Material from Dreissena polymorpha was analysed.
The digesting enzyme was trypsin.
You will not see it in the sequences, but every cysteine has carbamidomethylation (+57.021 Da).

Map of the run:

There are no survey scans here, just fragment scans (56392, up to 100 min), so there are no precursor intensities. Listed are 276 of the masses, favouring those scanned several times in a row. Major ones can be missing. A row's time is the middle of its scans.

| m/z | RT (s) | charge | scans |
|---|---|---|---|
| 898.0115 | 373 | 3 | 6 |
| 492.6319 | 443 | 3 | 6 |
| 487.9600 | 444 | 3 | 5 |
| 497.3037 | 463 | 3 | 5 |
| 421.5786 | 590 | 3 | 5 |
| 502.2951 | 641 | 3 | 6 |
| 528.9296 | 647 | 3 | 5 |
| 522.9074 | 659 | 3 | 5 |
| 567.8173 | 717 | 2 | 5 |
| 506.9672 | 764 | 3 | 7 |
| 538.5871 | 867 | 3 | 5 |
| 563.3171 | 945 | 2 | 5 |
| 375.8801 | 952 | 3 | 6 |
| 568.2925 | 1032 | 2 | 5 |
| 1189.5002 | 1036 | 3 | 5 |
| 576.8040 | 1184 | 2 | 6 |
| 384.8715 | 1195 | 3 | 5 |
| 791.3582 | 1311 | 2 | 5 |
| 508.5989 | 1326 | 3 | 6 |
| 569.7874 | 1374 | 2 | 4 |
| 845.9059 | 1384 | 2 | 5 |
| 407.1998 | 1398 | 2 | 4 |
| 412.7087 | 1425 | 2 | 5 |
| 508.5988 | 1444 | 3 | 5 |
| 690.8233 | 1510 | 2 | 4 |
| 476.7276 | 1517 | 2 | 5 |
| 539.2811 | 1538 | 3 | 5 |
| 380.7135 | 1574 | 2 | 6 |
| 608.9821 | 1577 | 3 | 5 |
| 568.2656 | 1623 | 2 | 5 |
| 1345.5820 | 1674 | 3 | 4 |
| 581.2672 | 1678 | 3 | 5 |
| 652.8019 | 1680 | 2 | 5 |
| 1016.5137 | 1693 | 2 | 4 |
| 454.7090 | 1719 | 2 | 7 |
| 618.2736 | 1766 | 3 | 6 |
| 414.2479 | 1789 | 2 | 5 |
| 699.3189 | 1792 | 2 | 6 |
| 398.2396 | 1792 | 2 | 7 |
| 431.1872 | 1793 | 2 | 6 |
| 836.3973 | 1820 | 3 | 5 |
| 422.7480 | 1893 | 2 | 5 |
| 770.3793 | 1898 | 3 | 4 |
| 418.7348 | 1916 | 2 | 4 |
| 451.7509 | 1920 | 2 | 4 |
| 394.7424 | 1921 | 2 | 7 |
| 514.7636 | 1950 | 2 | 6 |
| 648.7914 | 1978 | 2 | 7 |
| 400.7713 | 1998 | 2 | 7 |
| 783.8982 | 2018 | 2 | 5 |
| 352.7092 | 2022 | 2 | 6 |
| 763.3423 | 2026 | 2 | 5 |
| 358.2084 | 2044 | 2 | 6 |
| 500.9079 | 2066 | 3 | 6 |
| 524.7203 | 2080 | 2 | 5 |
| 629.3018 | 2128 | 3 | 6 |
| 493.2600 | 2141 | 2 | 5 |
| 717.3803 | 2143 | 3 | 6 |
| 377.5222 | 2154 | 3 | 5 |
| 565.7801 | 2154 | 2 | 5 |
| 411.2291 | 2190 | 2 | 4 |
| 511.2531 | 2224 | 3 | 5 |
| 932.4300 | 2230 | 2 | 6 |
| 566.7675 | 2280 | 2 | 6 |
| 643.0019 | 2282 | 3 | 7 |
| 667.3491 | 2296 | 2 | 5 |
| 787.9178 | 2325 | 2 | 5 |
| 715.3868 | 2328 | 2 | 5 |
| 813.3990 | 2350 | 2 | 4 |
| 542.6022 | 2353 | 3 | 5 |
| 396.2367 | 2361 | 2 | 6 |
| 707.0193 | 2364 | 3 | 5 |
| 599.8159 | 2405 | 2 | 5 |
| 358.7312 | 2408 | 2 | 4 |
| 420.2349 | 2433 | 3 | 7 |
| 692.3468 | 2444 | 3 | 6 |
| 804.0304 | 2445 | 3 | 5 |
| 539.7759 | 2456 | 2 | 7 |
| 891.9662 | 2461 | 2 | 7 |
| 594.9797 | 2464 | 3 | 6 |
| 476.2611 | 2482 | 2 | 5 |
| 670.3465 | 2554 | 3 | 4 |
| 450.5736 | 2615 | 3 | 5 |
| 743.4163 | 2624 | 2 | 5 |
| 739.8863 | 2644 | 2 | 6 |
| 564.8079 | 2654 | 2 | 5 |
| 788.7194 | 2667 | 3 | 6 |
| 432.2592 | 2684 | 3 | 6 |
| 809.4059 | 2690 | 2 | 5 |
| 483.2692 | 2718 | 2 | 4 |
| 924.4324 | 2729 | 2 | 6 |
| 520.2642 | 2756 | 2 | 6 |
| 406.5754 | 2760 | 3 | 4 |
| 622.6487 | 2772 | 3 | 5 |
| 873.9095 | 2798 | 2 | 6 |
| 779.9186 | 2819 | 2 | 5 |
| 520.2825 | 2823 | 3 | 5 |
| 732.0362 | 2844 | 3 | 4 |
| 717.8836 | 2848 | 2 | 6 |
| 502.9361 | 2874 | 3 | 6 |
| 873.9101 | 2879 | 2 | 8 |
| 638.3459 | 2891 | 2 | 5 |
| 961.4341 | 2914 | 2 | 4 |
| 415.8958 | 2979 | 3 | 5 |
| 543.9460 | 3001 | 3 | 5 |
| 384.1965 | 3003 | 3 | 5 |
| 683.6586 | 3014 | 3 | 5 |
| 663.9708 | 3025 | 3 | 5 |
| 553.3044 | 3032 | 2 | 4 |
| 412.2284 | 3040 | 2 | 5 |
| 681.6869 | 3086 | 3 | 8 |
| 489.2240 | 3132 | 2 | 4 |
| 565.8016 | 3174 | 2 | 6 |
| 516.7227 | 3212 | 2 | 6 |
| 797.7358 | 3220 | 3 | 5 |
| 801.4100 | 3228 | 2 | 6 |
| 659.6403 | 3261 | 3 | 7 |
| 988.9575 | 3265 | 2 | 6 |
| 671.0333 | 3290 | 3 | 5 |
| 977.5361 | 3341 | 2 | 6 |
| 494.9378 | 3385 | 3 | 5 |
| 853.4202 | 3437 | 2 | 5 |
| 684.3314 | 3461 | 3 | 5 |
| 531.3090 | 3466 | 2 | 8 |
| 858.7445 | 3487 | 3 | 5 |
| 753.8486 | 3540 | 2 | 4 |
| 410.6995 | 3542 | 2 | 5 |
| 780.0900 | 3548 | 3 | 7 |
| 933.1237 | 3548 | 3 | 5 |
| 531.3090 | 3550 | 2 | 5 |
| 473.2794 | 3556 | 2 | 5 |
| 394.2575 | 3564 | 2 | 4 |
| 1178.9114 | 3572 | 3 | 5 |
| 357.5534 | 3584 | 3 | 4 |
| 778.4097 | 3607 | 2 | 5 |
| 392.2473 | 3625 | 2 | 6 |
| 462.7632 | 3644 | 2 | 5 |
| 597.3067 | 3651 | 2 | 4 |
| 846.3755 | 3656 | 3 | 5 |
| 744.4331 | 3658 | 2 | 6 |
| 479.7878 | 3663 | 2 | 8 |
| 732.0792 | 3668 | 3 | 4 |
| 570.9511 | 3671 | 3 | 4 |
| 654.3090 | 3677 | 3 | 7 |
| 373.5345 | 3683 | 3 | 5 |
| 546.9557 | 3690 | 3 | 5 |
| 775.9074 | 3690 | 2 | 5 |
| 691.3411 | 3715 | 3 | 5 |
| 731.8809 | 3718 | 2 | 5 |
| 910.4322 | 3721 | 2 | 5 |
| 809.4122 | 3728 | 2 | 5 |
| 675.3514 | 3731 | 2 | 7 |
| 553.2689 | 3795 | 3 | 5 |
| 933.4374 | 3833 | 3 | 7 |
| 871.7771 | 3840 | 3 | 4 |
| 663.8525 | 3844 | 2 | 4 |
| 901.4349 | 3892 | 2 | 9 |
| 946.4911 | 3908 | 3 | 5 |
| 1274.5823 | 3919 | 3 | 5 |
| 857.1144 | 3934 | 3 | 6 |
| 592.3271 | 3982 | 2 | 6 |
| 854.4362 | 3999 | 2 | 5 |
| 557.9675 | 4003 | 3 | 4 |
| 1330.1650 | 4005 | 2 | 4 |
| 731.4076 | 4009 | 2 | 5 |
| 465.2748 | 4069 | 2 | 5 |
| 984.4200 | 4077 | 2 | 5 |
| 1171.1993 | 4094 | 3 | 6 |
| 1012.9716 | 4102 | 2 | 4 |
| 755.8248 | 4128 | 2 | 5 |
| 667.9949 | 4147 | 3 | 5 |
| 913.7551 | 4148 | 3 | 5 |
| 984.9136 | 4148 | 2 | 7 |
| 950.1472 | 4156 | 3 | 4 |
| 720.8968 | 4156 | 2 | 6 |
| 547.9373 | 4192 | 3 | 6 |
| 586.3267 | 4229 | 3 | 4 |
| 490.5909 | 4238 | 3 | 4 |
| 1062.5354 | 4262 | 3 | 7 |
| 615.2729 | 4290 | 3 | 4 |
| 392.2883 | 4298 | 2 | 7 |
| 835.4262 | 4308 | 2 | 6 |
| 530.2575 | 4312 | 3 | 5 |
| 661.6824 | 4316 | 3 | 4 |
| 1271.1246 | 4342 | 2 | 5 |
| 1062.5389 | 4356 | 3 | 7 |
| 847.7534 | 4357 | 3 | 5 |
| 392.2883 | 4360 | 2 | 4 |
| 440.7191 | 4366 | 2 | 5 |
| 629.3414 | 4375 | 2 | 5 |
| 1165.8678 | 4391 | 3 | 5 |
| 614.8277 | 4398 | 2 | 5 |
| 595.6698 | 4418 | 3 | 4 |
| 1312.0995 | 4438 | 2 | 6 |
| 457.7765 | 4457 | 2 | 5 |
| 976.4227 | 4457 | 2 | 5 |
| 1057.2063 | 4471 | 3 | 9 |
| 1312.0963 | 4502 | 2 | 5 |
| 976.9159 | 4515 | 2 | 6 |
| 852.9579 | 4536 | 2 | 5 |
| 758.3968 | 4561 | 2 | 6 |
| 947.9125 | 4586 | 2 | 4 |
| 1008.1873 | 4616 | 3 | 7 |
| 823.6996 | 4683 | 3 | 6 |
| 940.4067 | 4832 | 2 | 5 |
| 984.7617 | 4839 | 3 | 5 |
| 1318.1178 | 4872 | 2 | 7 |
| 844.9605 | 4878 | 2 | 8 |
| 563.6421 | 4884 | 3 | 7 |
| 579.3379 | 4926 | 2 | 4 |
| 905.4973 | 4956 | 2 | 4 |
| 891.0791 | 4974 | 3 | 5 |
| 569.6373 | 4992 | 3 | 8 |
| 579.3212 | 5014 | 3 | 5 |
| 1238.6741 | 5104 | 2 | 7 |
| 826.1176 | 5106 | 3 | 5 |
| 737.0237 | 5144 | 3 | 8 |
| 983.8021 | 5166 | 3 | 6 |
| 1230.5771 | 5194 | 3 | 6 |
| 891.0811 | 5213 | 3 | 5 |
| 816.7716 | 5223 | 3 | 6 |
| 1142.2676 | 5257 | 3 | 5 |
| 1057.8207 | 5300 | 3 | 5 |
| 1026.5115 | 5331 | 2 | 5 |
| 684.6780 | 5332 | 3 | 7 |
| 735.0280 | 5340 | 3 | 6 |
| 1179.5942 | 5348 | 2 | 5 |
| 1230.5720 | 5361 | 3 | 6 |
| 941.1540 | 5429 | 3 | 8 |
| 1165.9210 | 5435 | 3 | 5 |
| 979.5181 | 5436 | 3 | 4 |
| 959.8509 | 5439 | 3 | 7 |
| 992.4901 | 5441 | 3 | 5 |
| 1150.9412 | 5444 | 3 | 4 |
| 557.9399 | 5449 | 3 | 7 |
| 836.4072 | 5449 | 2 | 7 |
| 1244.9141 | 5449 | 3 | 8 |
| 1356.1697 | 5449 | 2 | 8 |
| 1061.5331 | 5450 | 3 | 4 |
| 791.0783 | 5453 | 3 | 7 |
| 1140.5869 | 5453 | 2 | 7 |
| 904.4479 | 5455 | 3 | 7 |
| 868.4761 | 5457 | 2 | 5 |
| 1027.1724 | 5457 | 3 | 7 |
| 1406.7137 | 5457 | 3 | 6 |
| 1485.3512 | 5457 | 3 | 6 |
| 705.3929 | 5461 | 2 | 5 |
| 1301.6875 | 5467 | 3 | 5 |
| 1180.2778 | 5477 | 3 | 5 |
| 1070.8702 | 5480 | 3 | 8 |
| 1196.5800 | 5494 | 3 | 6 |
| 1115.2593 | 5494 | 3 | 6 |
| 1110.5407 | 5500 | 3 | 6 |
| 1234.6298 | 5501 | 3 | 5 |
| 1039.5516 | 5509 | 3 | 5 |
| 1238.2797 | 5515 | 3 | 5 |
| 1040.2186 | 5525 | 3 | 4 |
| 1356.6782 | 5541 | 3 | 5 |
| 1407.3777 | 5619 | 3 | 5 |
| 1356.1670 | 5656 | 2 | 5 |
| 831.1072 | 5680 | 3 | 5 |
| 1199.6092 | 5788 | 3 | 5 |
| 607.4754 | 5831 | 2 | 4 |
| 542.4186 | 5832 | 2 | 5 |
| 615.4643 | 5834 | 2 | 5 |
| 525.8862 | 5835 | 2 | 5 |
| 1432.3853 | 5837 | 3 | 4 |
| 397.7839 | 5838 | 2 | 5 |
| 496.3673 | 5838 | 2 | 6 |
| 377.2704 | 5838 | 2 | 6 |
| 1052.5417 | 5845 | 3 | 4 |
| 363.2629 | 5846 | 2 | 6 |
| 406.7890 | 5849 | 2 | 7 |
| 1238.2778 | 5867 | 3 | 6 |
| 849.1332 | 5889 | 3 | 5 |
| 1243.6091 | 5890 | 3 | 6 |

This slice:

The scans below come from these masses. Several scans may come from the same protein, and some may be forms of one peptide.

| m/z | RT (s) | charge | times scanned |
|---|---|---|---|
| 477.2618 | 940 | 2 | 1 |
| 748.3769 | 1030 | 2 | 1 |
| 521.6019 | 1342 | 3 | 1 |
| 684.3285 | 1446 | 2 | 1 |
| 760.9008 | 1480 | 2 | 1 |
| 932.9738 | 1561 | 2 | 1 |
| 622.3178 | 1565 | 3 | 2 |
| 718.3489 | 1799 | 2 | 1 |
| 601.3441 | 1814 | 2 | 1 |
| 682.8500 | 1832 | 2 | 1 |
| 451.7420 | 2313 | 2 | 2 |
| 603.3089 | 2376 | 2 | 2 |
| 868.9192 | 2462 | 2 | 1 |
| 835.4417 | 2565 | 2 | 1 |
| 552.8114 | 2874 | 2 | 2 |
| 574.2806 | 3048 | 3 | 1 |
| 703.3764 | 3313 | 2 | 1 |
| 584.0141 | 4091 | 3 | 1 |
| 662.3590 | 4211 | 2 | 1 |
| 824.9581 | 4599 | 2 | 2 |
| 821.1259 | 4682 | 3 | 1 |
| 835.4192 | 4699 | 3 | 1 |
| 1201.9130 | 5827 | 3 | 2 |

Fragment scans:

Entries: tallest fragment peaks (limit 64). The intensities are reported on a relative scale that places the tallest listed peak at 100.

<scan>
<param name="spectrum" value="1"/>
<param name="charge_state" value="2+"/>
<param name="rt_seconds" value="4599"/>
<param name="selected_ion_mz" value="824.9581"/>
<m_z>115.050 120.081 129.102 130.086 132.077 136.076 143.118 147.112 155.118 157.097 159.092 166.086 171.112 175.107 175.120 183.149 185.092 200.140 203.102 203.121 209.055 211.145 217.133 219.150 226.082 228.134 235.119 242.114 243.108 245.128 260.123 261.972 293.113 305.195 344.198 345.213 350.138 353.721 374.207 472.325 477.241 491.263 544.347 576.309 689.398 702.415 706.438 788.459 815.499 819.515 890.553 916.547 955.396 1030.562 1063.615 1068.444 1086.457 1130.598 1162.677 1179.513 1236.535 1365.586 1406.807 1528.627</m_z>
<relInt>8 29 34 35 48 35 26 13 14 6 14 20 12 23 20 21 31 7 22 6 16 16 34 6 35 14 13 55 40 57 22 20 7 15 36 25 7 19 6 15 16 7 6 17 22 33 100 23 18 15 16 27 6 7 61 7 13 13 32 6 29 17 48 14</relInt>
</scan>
Best candidate: NQPFVFTLGTGQVIK, high, 99%
Ions assigned:
* 120.081 = immonium F
* 129.102 = y1-H2O
* 130.086 = y1-NH3
* 147.112 = y1
* 226.082 = b2-NH3
* 243.108 = b2
* 344.198 = int PFV
* 491.263 = int PFVF
* 544.347 = y5
* 702.415 = y7
* 815.499 = y8
* 916.547 = y9
* 1063.615 = y10
* 1162.677 = y11
* 1406.807 = y13
Probable co-eluting peptide: VM[Oxidation]EDGDLKIGEIQEIVLVGGSTR/3 at m/z 825.43, with y1 175.120, y5 477.241, y6 576.309, y7 689.398, y8 788.459

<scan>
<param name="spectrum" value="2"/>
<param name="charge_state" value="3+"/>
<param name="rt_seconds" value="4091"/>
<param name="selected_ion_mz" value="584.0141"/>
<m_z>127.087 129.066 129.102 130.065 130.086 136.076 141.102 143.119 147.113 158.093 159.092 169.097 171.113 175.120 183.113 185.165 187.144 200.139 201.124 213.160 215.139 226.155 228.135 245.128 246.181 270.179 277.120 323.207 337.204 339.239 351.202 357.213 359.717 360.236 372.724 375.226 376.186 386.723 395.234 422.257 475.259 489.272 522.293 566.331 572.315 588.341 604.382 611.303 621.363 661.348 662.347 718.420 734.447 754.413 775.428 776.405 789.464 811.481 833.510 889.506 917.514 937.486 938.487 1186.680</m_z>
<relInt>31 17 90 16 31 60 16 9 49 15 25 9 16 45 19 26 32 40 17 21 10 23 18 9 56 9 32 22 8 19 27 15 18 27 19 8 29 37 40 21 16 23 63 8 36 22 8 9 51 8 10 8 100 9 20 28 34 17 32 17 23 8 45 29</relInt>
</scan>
Best candidate: GAPPKIPANAVLVFEVK, high, 99%
Ions assigned:
* 129.066 = b2
* 129.102 = y1-H2O
* 130.086 = y1-NH3
* 147.113 = y1
* 246.181 = y2
* 323.207 = int PPK
* 339.239 = int PKI
* 357.213 = y3-H2O
* 375.226 = y3
* 376.186 = int VFE
* 489.272 = int LVFE
* 522.293 = y4
* 566.331 = int PANAVL
* 604.382 = int PPKIPA
* 621.363 = y5
* 734.447 = y6
* 811.481 = y15++
* 833.510 = y7
* 917.514 = b10
* 1186.680 = y11

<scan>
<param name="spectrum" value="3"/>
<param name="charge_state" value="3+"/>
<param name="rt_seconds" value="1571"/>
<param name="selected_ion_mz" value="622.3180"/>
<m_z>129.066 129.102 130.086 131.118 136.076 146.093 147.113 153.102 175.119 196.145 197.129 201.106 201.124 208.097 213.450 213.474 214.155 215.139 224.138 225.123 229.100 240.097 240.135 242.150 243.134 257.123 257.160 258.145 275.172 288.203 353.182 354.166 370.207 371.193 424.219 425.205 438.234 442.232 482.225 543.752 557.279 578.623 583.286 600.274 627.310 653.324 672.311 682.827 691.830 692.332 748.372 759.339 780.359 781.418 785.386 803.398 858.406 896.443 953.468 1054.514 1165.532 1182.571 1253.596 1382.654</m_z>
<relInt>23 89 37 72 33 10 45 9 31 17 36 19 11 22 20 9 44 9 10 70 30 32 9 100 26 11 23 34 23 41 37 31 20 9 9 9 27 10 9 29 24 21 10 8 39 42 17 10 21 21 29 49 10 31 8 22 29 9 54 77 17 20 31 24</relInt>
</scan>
Best candidate: IQQLEAQTGDKSQYQK, high, 99%
Ions assigned:
* 129.102 = y1-H2O
* 130.086 = y1-NH3
* 136.076 = immonium Y
* 147.113 = y1
* 214.155 = a2
* 215.139 = int LE-CO
* 224.138 = b2-H2O
* 225.123 = b2-NH3
* 242.150 = b2
* 243.134 = int LE
* 257.123 = int QQ
* 257.160 = y2-H2O
* 258.145 = y2-NH3
* 275.172 = y2
* 353.182 = b3-NH3
* 370.207 = b3
* 371.193 = int QLE
* 438.234 = y3
* 442.232 = int QLEA
* 627.310 = y11++
* 653.324 = y5
* 682.827 = y12-H2O++
* 691.830 = y12++
* 692.332 = y12++ isotope
* 748.372 = y13++
* 781.418 = y6
* 803.398 = y14-H2O++
* 896.443 = y7
* 953.468 = y8
* 1054.514 = y9
* 1182.571 = y10
* 1382.654 = y12

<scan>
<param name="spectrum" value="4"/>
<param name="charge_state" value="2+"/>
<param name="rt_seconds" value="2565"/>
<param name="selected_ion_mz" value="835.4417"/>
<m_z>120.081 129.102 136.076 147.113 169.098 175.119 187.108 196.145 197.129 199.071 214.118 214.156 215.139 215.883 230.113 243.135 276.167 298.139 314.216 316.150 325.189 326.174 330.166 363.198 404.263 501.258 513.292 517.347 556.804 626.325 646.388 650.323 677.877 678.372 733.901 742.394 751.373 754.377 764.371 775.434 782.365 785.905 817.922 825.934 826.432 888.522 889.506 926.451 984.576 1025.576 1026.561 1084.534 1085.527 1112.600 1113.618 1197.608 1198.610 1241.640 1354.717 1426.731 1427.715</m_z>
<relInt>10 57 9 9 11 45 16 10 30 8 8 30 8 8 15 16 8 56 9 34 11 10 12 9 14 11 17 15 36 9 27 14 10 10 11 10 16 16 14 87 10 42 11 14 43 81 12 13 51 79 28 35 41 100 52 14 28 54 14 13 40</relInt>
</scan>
Best candidate: VSELESHIEELKTR, high, 99%
Ions assigned:
* 169.098 = b2-H2O
* 175.119 = y1
* 187.108 = b2
* 215.139 = int EL-CO
* 243.135 = int EL
* 276.167 = y2
* 298.139 = b3-H2O
* 316.150 = b3
* 330.166 = int SEL
* 404.263 = y3
* 513.292 = y8++
* 517.347 = y4
* 556.804 = y9++
* 646.388 = y5
* 677.877 = y11++
* 742.394 = y12++
* 754.377 = a7
* 764.371 = b7-H2O
* 775.434 = y6
* 782.365 = b7
* 785.905 = y13++
* 826.432 = prec-H2O++
* 888.522 = y7
* 1025.576 = y8
* 1112.600 = y9
* 1241.640 = y10
* 1354.717 = y11

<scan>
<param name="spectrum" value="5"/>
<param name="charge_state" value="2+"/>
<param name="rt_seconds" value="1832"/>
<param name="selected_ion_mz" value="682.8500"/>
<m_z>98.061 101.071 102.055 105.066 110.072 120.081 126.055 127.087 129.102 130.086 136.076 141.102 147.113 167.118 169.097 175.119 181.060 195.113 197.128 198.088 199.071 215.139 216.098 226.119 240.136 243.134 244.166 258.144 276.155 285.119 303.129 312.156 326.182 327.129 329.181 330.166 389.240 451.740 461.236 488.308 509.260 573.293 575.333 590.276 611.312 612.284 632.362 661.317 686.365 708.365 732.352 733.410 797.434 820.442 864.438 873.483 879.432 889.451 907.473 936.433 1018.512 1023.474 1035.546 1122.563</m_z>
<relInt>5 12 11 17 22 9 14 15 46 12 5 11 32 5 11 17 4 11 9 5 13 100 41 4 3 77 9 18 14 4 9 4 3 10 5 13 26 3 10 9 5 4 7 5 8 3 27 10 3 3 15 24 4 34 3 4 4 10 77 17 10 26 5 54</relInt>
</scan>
Best candidate: LESQSSTGSVLEK, high, 99%
Ions assigned:
* 101.071 = immonium Q
* 102.055 = immonium E
* 129.102 = y1-H2O
* 130.086 = y1-NH3
* 147.113 = y1
* 198.088 = int SQ-H2O
* 215.139 = a2
* 216.098 = int SQ
* 243.134 = b2
* 258.144 = y2-H2O
* 276.155 = y2
* 285.119 = int SQS-H2O
* 303.129 = int SQS
* 312.156 = b3-H2O
* 330.166 = b3
* 389.240 = y3
* 488.308 = y4
* 509.260 = y10-H2O++
* 632.362 = y6
* 733.410 = y7
* 820.442 = y8
* 907.473 = y9
* 1018.512 = y10-NH3
* 1122.563 = y11

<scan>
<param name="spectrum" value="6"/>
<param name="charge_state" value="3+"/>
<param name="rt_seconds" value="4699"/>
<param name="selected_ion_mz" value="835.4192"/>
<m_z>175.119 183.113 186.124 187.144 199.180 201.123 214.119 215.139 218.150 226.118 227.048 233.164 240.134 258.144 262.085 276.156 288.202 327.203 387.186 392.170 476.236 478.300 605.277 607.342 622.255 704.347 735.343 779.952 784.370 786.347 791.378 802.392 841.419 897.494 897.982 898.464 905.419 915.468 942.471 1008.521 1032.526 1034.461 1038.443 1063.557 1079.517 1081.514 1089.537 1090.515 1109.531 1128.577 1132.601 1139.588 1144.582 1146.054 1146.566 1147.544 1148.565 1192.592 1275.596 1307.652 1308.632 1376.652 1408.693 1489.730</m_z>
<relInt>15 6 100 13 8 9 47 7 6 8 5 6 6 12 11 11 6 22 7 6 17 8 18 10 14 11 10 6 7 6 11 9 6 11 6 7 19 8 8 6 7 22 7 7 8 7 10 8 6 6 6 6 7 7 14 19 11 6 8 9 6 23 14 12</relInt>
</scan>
Best candidate: NVLSETENKLTQLENSVEAEEK, high, 99%
Ions assigned:
* 183.113 = int LS-H2O
* 186.124 = a2
* 187.144 = int LT-CO
* 201.123 = int LS
* 214.119 = b2
* 215.139 = int LT
* 258.144 = y2-H2O
* 276.156 = y2
* 327.203 = b3
* 387.186 = y3-H2O
* 476.236 = y4
* 605.277 = y5
* 704.347 = y6
* 791.378 = y7
* 905.419 = y8
* 1034.461 = y9
* 1089.537 = y19++
* 1128.577 = b10
* 1146.054 = y20++
* 1147.544 = y10
* 1275.596 = y11
* 1376.652 = y12
* 1489.730 = y13

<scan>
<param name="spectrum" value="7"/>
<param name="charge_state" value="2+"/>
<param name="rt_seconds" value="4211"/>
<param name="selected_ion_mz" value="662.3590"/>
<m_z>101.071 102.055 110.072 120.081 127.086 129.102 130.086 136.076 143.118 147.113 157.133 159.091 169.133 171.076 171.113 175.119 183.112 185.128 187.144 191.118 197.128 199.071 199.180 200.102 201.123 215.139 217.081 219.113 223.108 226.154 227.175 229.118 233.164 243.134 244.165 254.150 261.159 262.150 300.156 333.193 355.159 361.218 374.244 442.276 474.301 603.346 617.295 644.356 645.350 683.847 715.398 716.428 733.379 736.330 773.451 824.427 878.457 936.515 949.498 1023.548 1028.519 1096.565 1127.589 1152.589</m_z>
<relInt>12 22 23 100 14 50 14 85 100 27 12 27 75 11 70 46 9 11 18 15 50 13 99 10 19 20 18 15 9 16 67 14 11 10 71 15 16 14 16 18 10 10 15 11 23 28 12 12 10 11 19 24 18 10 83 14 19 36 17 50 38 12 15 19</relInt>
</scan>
Best candidate: VPVGFYTQVWK, fairly high, 90%
Ions assigned:
* 101.071 = immonium Q
* 120.081 = immonium F
* 129.102 = y1-H2O
* 130.086 = y1-NH3
* 136.076 = immonium Y
* 147.113 = y1
* 159.091 = immonium W
* 169.133 = a2
* 197.128 = b2
* 254.150 = int PVG
* 333.193 = y2
* 824.427 = y6
* 1028.519 = y8
* 1127.589 = y9
Probable co-eluting peptide: GLESYGLEIVSR/2 at m/z 661.85, with b2 171.113, y1 175.119, y2 262.150, b3 300.156, y3 361.218, y4 474.301, y5 603.346, y6 716.428, y7 773.451, y8 936.515, y9 1023.548, y10 1152.589

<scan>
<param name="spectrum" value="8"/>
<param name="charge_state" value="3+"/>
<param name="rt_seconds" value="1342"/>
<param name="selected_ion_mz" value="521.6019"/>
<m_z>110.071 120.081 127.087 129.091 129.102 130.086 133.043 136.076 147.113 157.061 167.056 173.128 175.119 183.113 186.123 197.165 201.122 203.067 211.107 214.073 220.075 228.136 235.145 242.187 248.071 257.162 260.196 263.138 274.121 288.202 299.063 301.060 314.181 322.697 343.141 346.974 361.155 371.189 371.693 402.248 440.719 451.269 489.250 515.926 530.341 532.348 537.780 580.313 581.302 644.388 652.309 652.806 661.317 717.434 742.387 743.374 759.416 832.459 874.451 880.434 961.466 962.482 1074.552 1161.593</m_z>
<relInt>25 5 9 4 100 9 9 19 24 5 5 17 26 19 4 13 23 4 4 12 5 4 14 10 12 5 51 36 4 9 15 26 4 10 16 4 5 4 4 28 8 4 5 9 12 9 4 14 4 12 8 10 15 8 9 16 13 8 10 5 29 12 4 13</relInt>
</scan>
Best candidate: KICSLSDDNKNLR, high, 99%
Ions assigned:
* 133.043 = immonium C(cam)
* 175.119 = y1
* 242.187 = b2
* 257.162 = y4-NH3++
* 288.202 = y2
* 314.181 = y5-NH3++
* 322.697 = y5++
* 361.155 = int ICS
* 371.693 = y6-NH3++
* 402.248 = y3
* 489.250 = b4
* 515.926 = prec-NH3+++
* 530.341 = y4
* 537.780 = y9++
* 581.302 = y10++
* 644.388 = y5
* 652.309 = y11-H2O++
* 652.806 = y11-NH3++
* 661.317 = y11++
* 742.387 = y6-NH3
* 759.416 = y6
* 874.451 = y7
* 961.466 = y8
* 1074.552 = y9
* 1161.593 = y10

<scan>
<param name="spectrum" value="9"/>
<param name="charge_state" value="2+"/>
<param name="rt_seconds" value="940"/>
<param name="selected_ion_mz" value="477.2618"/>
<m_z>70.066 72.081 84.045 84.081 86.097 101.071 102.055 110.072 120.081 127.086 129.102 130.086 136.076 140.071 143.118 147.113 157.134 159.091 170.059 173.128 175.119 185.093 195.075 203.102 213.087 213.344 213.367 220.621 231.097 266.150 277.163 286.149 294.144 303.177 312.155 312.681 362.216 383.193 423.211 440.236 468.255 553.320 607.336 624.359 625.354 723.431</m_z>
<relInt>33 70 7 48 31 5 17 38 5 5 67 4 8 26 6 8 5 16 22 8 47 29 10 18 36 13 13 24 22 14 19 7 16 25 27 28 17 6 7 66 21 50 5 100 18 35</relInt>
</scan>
Best candidate: ETVALHQR, high, 99%
Ions assigned:
* 72.081 = immonium V
* 84.045 = immonium E-H2O
* 86.097 = immonium L/I
* 101.071 = immonium Q
* 102.055 = a1
* 110.072 = immonium H
* 175.119 = y1
* 203.102 = a2
* 213.087 = b2-H2O
* 231.097 = b2
* 277.163 = y4++
* 286.149 = y2-NH3
* 303.177 = y2
* 312.155 = b3-H2O
* 312.681 = y5++
* 362.216 = y6++
* 383.193 = b4-H2O
* 423.211 = y3-NH3
* 440.236 = y3
* 468.255 = prec-H2O++
* 553.320 = y4
* 607.336 = y5-NH3
* 624.359 = y5
* 723.431 = y6

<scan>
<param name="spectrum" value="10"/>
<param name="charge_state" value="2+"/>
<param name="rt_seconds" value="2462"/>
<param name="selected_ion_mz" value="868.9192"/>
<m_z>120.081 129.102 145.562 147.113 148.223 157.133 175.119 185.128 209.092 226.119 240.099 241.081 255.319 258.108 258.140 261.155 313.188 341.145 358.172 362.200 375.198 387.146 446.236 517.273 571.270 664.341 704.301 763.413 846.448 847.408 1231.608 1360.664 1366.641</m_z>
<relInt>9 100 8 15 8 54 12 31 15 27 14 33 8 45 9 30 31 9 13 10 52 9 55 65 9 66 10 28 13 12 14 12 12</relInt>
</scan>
Best candidate: ALQEEQQM[Oxidation]VFAANNK, high, 99%
Ions assigned:
* 120.081 = immonium F
* 129.102 = y1-H2O
* 147.113 = y1
* 157.133 = a2
* 185.128 = b2
* 240.099 = int QE-H2O
* 258.108 = int QE
* 261.155 = y2
* 313.188 = b3
* 358.172 = y3-NH3
* 375.198 = y3
* 446.236 = y4
* 517.273 = y5
* 571.270 = b5
* 664.341 = y6
* 763.413 = y7
* 846.448 = y8-CH4SO
* 1231.608 = y11-CH4SO

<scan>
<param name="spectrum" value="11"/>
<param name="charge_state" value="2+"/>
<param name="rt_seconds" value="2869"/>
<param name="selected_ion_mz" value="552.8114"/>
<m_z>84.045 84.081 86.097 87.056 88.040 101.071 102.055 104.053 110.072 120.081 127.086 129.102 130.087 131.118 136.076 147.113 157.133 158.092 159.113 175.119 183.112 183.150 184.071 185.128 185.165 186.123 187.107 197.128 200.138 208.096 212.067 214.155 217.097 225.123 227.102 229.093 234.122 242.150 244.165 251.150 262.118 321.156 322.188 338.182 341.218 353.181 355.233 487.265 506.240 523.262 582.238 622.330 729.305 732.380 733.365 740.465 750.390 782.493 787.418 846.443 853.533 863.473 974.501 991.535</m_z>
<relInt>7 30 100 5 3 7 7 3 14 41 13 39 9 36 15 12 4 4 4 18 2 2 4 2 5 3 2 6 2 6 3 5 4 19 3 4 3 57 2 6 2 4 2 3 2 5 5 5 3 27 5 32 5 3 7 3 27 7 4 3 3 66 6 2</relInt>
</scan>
Best candidate: LQLQVGQYR, high, 99%
Ions assigned:
* 84.045 = immonium Q-NH3
* 86.097 = immonium L/I
* 101.071 = immonium Q
* 136.076 = immonium Y
* 158.092 = y1-NH3
* 175.119 = y1
* 214.155 = a2
* 225.123 = b2-NH3
* 242.150 = b2
* 321.156 = y2-NH3
* 338.182 = y2
* 341.218 = int LQV
* 355.233 = b3
* 506.240 = y4-NH3
* 523.262 = y4
* 622.330 = y5
* 733.365 = y6-NH3
* 750.390 = y6
* 846.443 = y7-NH3
* 863.473 = y7
* 974.501 = y8-NH3
* 991.535 = y8

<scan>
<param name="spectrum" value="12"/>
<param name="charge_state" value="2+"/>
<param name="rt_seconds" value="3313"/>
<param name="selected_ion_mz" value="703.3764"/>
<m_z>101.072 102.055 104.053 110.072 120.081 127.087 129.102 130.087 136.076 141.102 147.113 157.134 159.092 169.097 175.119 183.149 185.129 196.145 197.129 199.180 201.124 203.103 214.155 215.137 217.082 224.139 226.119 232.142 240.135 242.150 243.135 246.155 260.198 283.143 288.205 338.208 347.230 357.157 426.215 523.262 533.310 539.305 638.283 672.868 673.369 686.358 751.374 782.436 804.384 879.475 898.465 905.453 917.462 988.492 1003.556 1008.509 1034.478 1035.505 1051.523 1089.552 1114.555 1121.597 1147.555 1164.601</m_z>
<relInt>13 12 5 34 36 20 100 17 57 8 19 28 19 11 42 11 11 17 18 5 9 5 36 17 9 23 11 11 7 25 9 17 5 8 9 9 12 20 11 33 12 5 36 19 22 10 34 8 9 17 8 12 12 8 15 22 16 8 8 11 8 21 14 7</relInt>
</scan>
Best candidate: QLIEK[Carbamyl]IDYQGR, medium, 65%
Ions assigned:
* 101.072 = a1
* 102.055 = immonium E
* 136.076 = immonium Y
* 175.119 = y1
* 214.155 = a2
* 224.139 = b2-H2O
* 232.142 = y2
* 242.150 = b2
* 338.208 = b3-NH3
* 523.262 = y4
* 638.283 = y5
* 751.374 = y6
* 905.453 = y7-NH3
* 1051.523 = y8
* 1164.601 = y9

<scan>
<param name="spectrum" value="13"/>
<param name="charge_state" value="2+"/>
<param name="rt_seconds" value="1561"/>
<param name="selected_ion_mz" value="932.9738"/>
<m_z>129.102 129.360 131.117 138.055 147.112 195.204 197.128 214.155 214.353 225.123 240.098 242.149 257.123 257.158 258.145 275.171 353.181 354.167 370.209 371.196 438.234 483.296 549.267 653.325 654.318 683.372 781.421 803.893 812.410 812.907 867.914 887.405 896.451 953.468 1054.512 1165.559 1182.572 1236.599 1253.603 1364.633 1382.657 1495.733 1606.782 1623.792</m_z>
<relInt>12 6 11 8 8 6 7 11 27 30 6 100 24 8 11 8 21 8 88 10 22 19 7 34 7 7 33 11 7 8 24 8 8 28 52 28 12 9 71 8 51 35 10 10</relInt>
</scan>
The same neutral mass as scan 3, in a different charge state and at about the same time. The peaks in common include scan 3's y3, y5, y6, y7, y8, y9, y10 and y12.
Best candidate: IQQLEAQTGDKSQYQK, high, 99%
Ions assigned:
* 129.102 = y1-H2O
* 147.112 = y1
* 214.155 = a2
* 225.123 = b2-NH3
* 242.149 = b2
* 257.123 = int QQ
* 258.145 = y2-NH3
* 275.171 = y2
* 353.181 = b3-NH3
* 370.209 = b3
* 438.234 = y3
* 483.296 = b4
* 549.267 = y4-NH3
* 653.325 = y5
* 683.372 = b6
* 781.421 = y6
* 803.893 = y14-NH3++
* 812.410 = y14++
* 812.907 = y14++ isotope
* 867.914 = y15-NH3++
* 896.451 = y7
* 953.468 = y8
* 1054.512 = y9
* 1165.559 = y10-NH3
* 1182.572 = y10
* 1236.599 = y11-NH3
* 1253.603 = y11
* 1364.633 = y12-H2O
* 1382.657 = y12
* 1495.733 = y13
* 1606.782 = y14-NH3
* 1623.792 = y14

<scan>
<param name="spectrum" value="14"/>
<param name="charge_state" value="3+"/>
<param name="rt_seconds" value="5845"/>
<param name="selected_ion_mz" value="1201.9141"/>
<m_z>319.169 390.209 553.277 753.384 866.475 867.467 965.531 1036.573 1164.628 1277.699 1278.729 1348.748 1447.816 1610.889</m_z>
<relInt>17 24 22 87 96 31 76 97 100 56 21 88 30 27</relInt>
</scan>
Best candidate: no reliable match

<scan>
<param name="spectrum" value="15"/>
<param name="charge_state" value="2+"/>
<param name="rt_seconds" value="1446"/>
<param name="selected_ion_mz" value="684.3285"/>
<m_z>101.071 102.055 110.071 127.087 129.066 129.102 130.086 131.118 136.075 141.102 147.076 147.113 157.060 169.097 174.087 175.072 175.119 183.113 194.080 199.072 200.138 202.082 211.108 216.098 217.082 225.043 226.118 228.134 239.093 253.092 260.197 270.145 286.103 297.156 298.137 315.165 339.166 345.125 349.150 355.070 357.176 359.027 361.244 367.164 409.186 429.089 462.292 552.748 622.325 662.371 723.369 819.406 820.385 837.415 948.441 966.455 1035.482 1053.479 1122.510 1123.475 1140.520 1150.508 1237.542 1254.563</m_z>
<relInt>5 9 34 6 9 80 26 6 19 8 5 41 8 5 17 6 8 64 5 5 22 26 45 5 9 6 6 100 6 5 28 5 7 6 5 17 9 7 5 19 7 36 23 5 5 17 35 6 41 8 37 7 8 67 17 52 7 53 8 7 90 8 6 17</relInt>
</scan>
Best candidate: LNSSENTCTTLK, high, 99%
Ions assigned:
* 102.055 = immonium E
* 129.102 = y1-H2O
* 130.086 = y1-NH3
* 147.076 = int SS-CO
* 147.113 = y1
* 157.060 = int SS-H2O
* 174.087 = int NS-CO
* 175.072 = int SS
* 199.072 = int SE-H2O
* 200.138 = a2
* 202.082 = int NS
* 211.108 = b2-NH3
* 216.098 = int NT
* 217.082 = int SE
* 228.134 = b2
* 260.197 = y2
* 297.156 = b3-H2O
* 298.137 = b3-NH3
* 315.165 = b3
* 361.244 = y3
* 462.292 = y4
* 622.325 = y5
* 723.369 = y6
* 819.406 = y7-H2O
* 820.385 = y7-NH3
* 837.415 = y7
* 948.441 = y8-H2O
* 966.455 = y8
* 1035.482 = y9-H2O
* 1053.479 = y9
* 1122.510 = y10-H2O
* 1140.520 = y10
* 1237.542 = y11-NH3
* 1254.563 = y11

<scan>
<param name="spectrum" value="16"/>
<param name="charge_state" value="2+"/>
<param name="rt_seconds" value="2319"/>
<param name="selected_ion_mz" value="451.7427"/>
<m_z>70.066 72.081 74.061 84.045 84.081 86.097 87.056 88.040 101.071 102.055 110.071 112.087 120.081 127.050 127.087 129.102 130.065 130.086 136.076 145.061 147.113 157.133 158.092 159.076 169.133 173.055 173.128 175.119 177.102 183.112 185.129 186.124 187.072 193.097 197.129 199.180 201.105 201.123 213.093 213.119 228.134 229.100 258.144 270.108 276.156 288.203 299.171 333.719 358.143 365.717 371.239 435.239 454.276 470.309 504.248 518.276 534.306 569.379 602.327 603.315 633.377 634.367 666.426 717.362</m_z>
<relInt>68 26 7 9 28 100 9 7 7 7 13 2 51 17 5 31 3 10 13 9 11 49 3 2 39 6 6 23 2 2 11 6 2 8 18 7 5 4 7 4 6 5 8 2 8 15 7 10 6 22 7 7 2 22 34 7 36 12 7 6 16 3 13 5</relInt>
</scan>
Best candidate: GDPVVM[Oxidation]LR, high, 99%
Ions assigned:
* 70.066 = immonium P
* 72.081 = immonium V
* 86.097 = immonium L/I
* 88.040 = immonium D
* 112.087 = immonium R-NH3
* 145.061 = a2
* 158.092 = y1-NH3
* 173.055 = b2
* 175.119 = y1
* 270.108 = b3
* 288.203 = y2
* 333.719 = y6-CH4SO++
* 365.717 = y6++
* 371.239 = y3-CH4SO
* 435.239 = y3
* 470.309 = y4-CH4SO
* 534.306 = y4
* 569.379 = y5-CH4SO
* 633.377 = y5
* 666.426 = y6-CH4SO

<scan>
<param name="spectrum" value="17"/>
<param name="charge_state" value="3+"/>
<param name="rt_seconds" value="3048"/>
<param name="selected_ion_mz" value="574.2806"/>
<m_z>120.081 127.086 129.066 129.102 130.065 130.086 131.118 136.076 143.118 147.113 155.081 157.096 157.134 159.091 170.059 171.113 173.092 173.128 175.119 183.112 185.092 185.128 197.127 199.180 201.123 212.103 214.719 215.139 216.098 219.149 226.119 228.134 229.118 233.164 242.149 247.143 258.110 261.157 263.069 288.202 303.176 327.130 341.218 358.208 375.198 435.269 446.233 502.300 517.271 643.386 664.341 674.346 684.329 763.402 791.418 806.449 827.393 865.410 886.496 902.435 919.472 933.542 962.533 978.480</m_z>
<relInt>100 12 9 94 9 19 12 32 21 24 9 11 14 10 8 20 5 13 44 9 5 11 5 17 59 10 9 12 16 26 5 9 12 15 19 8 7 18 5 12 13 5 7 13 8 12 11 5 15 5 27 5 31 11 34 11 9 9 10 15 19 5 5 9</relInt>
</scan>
Against scan 10, this peptide measures about 16.00 Da lighter. Shared peaks include scan 10's b2, y1, y2, y3, y4, y5, y6 and y7.
Best candidate: ALQEEQQMVFAANNK, high, 99%
Ions assigned:
* 120.081 = immonium F
* 129.102 = y1-H2O
* 130.086 = y1-NH3
* 147.113 = y1
* 157.134 = a2
* 185.128 = b2
* 261.157 = y2
* 375.198 = y3
* 446.233 = y4
* 517.271 = y5
* 664.341 = y6
* 763.402 = y7
* 827.393 = b7

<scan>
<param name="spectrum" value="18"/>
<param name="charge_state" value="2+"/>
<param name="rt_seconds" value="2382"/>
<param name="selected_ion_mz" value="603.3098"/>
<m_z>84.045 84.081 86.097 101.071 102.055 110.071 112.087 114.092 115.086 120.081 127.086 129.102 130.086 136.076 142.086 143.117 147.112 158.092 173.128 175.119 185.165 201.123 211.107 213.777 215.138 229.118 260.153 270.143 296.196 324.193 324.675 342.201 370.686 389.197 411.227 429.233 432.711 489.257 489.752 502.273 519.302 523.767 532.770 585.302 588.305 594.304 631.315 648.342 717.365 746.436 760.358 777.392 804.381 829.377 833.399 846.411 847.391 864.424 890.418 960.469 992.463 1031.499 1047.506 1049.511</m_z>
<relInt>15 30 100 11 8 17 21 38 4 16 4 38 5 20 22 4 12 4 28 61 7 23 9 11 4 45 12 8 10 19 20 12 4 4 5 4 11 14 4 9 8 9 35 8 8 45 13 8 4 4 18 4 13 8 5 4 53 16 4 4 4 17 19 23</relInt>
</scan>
Best candidate: [Acetyl]-VSLSEETSRR, high, 99%
Ions assigned:
* 84.045 = immonium E-H2O
* 86.097 = immonium L/I
* 102.055 = immonium E
* 112.087 = immonium R-NH3
* 114.092 = a1
* 142.086 = b1
* 158.092 = y1-NH3
* 175.119 = y1
* 201.123 = a2
* 211.107 = b2-H2O
* 229.118 = b2
* 324.193 = b3-H2O
* 324.675 = y5++
* 342.201 = b3
* 389.197 = y6++
* 411.227 = b4-H2O
* 429.233 = b4
* 432.711 = y7++
* 489.257 = y8++
* 502.273 = y4-NH3
* 519.302 = y4
* 523.767 = y9-H2O++
* 532.770 = y9++
* 594.304 = prec-H2O++
* 631.315 = y5-NH3
* 648.342 = y5
* 760.358 = y6-NH3
* 777.392 = y6
* 846.411 = y7-H2O
* 847.391 = y7-NH3
* 864.424 = y7
* 960.469 = y8-NH3
* 1031.499 = b9
* 1047.506 = y9-NH3

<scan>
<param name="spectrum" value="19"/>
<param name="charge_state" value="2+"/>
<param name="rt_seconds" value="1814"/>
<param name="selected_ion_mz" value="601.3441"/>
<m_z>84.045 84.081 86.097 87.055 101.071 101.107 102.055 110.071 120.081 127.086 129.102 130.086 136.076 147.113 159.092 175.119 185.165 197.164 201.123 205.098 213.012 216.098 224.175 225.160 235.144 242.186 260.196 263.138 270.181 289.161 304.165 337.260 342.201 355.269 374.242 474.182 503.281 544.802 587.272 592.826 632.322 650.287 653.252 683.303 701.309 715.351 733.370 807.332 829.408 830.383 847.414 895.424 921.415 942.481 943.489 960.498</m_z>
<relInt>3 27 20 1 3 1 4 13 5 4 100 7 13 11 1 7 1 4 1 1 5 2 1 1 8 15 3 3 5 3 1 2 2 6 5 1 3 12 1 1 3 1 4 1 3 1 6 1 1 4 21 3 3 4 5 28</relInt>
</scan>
Best candidate: LKINTEENLK, high, 99%
Ions assigned:
* 84.045 = immonium E-H2O
* 84.081 = immonium K-NH3
* 86.097 = immonium L/I
* 87.055 = immonium N
* 101.107 = immonium K
* 102.055 = immonium E
* 129.102 = y1-H2O
* 130.086 = y1-NH3
* 147.113 = y1
* 216.098 = int NT
* 224.175 = b2-H2O
* 225.160 = b2-NH3
* 242.186 = b2
* 260.196 = y2
* 337.260 = b3-H2O
* 355.269 = b3
* 374.242 = y3
* 474.182 = int NTEE
* 503.281 = y4
* 544.802 = y9++
* 592.826 = prec-NH3++
* 632.322 = y5
* 733.370 = y6
* 829.408 = y7-H2O
* 830.383 = y7-NH3
* 847.414 = y7
* 942.481 = b8
* 960.498 = y8

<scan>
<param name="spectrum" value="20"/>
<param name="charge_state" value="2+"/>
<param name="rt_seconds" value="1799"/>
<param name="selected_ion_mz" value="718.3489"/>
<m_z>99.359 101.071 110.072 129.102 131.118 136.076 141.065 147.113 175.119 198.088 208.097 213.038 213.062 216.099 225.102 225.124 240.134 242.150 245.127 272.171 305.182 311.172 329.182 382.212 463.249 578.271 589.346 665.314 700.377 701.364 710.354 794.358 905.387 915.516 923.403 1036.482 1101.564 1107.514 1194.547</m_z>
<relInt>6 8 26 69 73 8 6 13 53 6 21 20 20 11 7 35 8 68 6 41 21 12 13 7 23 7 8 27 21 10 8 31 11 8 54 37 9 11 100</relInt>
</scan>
Best candidate: LQSALEESDSASAK, high, 99%
Ions assigned:
* 101.071 = immonium Q
* 129.102 = y1-H2O
* 147.113 = y1
* 198.088 = int QS-H2O
* 216.099 = int QS
* 225.124 = b2-NH3
* 242.150 = b2
* 305.182 = y3
* 311.172 = b3-H2O
* 329.182 = b3
* 382.212 = b4-H2O
* 463.249 = y5
* 578.271 = y6
* 665.314 = y7
* 794.358 = y8
* 905.387 = y9-H2O
* 923.403 = y9
* 1036.482 = y10
* 1107.514 = y11
* 1194.547 = y12

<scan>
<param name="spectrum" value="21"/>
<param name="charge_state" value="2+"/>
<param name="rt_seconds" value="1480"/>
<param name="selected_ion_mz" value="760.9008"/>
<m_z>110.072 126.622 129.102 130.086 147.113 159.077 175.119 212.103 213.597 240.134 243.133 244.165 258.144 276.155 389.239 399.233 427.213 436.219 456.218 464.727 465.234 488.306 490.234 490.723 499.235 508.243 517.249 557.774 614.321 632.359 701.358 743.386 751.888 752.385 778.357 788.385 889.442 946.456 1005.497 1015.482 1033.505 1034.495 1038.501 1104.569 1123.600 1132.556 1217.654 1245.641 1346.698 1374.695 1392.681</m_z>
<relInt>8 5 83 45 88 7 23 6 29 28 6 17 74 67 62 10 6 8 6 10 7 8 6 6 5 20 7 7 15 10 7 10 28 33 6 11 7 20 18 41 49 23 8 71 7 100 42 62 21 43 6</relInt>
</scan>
Against scan 5, this peptide measures about 156.10 Da heavier. The peaks in common include that scan's y1, y2, y3, y4 and y6. Shifted by that mass: scan 5's b2 to 399.233 (b3 here).
Best candidate: RLESQSSTGSVLEK, high, 99%
Ions assigned:
* 129.102 = y1-H2O
* 130.086 = y1-NH3
* 147.113 = y1
* 159.077 = int TG
* 243.133 = int LE
* 258.144 = y2-H2O
* 276.155 = y2
* 389.239 = y3
* 399.233 = b3
* 436.219 = b8-H2O++
* 464.727 = b9-H2O++
* 488.306 = y4
* 508.243 = b10-H2O++
* 517.249 = b10++
* 557.774 = b11-H2O++
* 614.321 = b5
* 632.359 = y6
* 701.358 = b6
* 751.888 = prec-H2O++
* 752.385 = prec-NH3++
* 788.385 = b7
* 889.442 = b8
* 946.456 = b9
* 1015.482 = b10-H2O
* 1104.569 = a11
* 1132.556 = b11
* 1217.654 = a12
* 1245.641 = b12
* 1346.698 = a13
* 1374.695 = b13

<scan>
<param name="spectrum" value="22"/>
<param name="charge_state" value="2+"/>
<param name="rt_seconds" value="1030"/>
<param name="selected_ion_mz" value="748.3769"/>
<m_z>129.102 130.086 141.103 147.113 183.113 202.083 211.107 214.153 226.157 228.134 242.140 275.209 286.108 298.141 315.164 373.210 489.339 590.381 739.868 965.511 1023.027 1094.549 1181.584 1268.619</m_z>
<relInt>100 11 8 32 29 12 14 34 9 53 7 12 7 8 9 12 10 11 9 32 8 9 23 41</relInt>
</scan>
Relative to scan 15, the neutral mass is about 128.10 Da heavier. Recurring here: that scan's b2, b3 and y1. Moved by the same mass: scan 15's y3 to 489.339 (y4 here), y4 to 590.381 (y5 here), y7 to 965.511 (y8 here), y8 to 1094.549 (y9 here), y9 to 1181.584 (y10 here).
Best candidate: LNSSENTCTTLKK, high, 99%
Ions assigned:
* 129.102 = y1-H2O
* 130.086 = y1-NH3
* 147.113 = y1
* 202.083 = int NS
* 211.107 = b2-NH3
* 228.134 = b2
* 275.209 = y2
* 298.141 = b3-NH3
* 315.164 = b3
* 489.339 = y4
* 590.381 = y5
* 739.868 = prec-NH3++
* 965.511 = y8
* 1094.549 = y9
* 1181.584 = y10
* 1268.619 = y11

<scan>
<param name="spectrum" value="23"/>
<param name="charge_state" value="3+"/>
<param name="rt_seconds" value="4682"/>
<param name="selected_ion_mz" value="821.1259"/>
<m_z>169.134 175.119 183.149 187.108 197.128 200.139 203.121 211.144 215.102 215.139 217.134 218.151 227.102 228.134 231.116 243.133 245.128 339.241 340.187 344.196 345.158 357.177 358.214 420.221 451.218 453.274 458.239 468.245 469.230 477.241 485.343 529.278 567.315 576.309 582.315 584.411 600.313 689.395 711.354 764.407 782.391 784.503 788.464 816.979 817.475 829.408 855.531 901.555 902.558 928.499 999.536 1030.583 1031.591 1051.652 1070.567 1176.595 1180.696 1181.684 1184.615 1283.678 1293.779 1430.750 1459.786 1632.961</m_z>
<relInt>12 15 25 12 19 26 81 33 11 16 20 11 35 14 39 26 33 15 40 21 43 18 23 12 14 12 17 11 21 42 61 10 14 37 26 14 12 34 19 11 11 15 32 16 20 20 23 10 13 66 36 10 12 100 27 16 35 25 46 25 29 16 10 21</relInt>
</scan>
Best candidate: MVNIELEPEIIEPVAAEVPLKK, high, 99%
Ions assigned:
* 203.121 = a2
* 231.116 = b2
* 339.241 = int PLK
* 340.187 = int LEP
* 345.158 = b3
* 357.177 = int NIE
* 453.274 = int PEII
* 458.239 = b4
* 468.245 = int PVAAE
* 469.230 = int ELEP
* 485.343 = y4
* 567.315 = int PVAAEV
* 582.315 = int PEIIE
* 584.411 = y5
* 784.503 = y7
* 816.979 = y15++
* 817.475 = y15++ isotope
* 829.408 = b7
* 855.531 = y8
* 1051.652 = y10
* 1180.696 = y11
* 1293.779 = y12
* 1632.961 = y15
Probable co-eluting peptide: VMEDGDLKIGEIQEIVLVGGSTR/3 at m/z 820.10, with y1 175.119, y4 420.221, y5 477.241, y6 576.309, y7 689.395, y8 788.464, y10 1030.583

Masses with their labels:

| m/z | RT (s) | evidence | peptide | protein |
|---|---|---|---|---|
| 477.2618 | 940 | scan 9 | ETVALHQR | Uncharacterized protein (A0A9D4QX75) |
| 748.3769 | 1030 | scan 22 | LNSSENTCTTLKK | Uncharacterized protein (A0A9D4QX75) |
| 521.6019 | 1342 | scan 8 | KICSLSDDNKNLR | Transmembrane protein 192 (A0A9D4BMM9) |
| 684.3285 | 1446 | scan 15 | LNSSENTCTTLK | Uncharacterized protein (A0A9D4QX75) |
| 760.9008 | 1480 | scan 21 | RLESQSSTGSVLEK | Uncharacterized protein (A0A9D4QX75) |
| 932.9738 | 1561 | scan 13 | IQQLEAQTGDKSQYQK | Uncharacterized protein (A0A9D4QX75) |
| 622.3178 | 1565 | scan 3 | IQQLEAQTGDKSQYQK | Uncharacterized protein (A0A9D4QX75) |
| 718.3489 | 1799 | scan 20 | LQSALEESDSASAK | Uncharacterized protein (A0A9D4QX75) |
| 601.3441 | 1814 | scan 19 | LKINTEENLK | Uncharacterized protein (A0A9D4QX75) |
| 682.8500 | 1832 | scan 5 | LESQSSTGSVLEK | Uncharacterized protein (A0A9D4QX75) |
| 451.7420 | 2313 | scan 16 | GDPVVM[Oxidation]LR | Uncharacterized protein (A0A9D4QX75) |
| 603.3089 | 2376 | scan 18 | [Acetyl]-VSLSEETSRR | Transmembrane protein 192 (A0A9D4BMM9) |
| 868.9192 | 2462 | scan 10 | ALQEEQQM[Oxidation]VFAANNK | Uncharacterized protein (A0A9D4QX75) |
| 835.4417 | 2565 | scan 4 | VSELESHIEELKTR | Uncharacterized protein (A0A9D4QX75) |
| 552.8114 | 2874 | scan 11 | LQLQVGQYR | Uncharacterized protein (A0A9D4QX75) |
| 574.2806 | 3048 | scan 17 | ALQEEQQMVFAANNK | Uncharacterized protein (A0A9D4QX75) |
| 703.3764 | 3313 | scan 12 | QLIEK[Carbamyl]IDYQGR (uncertain) | Uncharacterized protein (A0A9D4QX75), if the peptide is right |
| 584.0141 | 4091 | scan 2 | GAPPKIPANAVLVFEVK | peptidylprolyl isomerase (A0A9D4L7M0) |
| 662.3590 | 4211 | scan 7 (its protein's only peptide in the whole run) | VPVGFYTQVWK | Phosphorylase b kinase regulatory subunit (A0A9D4QSL6) (rests on one peptide) |
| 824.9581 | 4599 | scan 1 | NQPFVFTLGTGQVIK | peptidylprolyl isomerase (A0A9D4L7M0) |
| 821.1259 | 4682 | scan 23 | MVNIELEPEIIEPVAAEVPLKK | Uncharacterized protein (A0A9D4QX75) |
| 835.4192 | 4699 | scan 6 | NVLSETENKLTQLENSVEAEEK | Uncharacterized protein (A0A9D4QX75) |
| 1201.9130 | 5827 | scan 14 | unknown | - |

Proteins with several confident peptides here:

- Scans 1 and 2: 2 peptides of peptidylprolyl isomerase (DPMN_095461, A0A9D4L7M0). These scans cover residues 72-86 and 115-131 of its 141 residues.
- Scans 3, 4, 5, 6, 9, 10, 11, 13, 15, 16, 17, 19, 20, 21, 22 and 23: 14 peptides of Uncharacterized protein (DPMN_088340, A0A9D4QX75). These scans cover residues 72-93, 230-237, 246-260, 292-299, 318-333, 379-391, 402-415, 486-495, 703-716 and 727-771 of its 955 residues. Scan 12 may belong here too.
- Scans 8 and 18: 2 peptides of Transmembrane protein 192 (DPMN_075585, A0A9D4BMM9). These scans cover residues 2-11 and 250-262 of its 266 residues.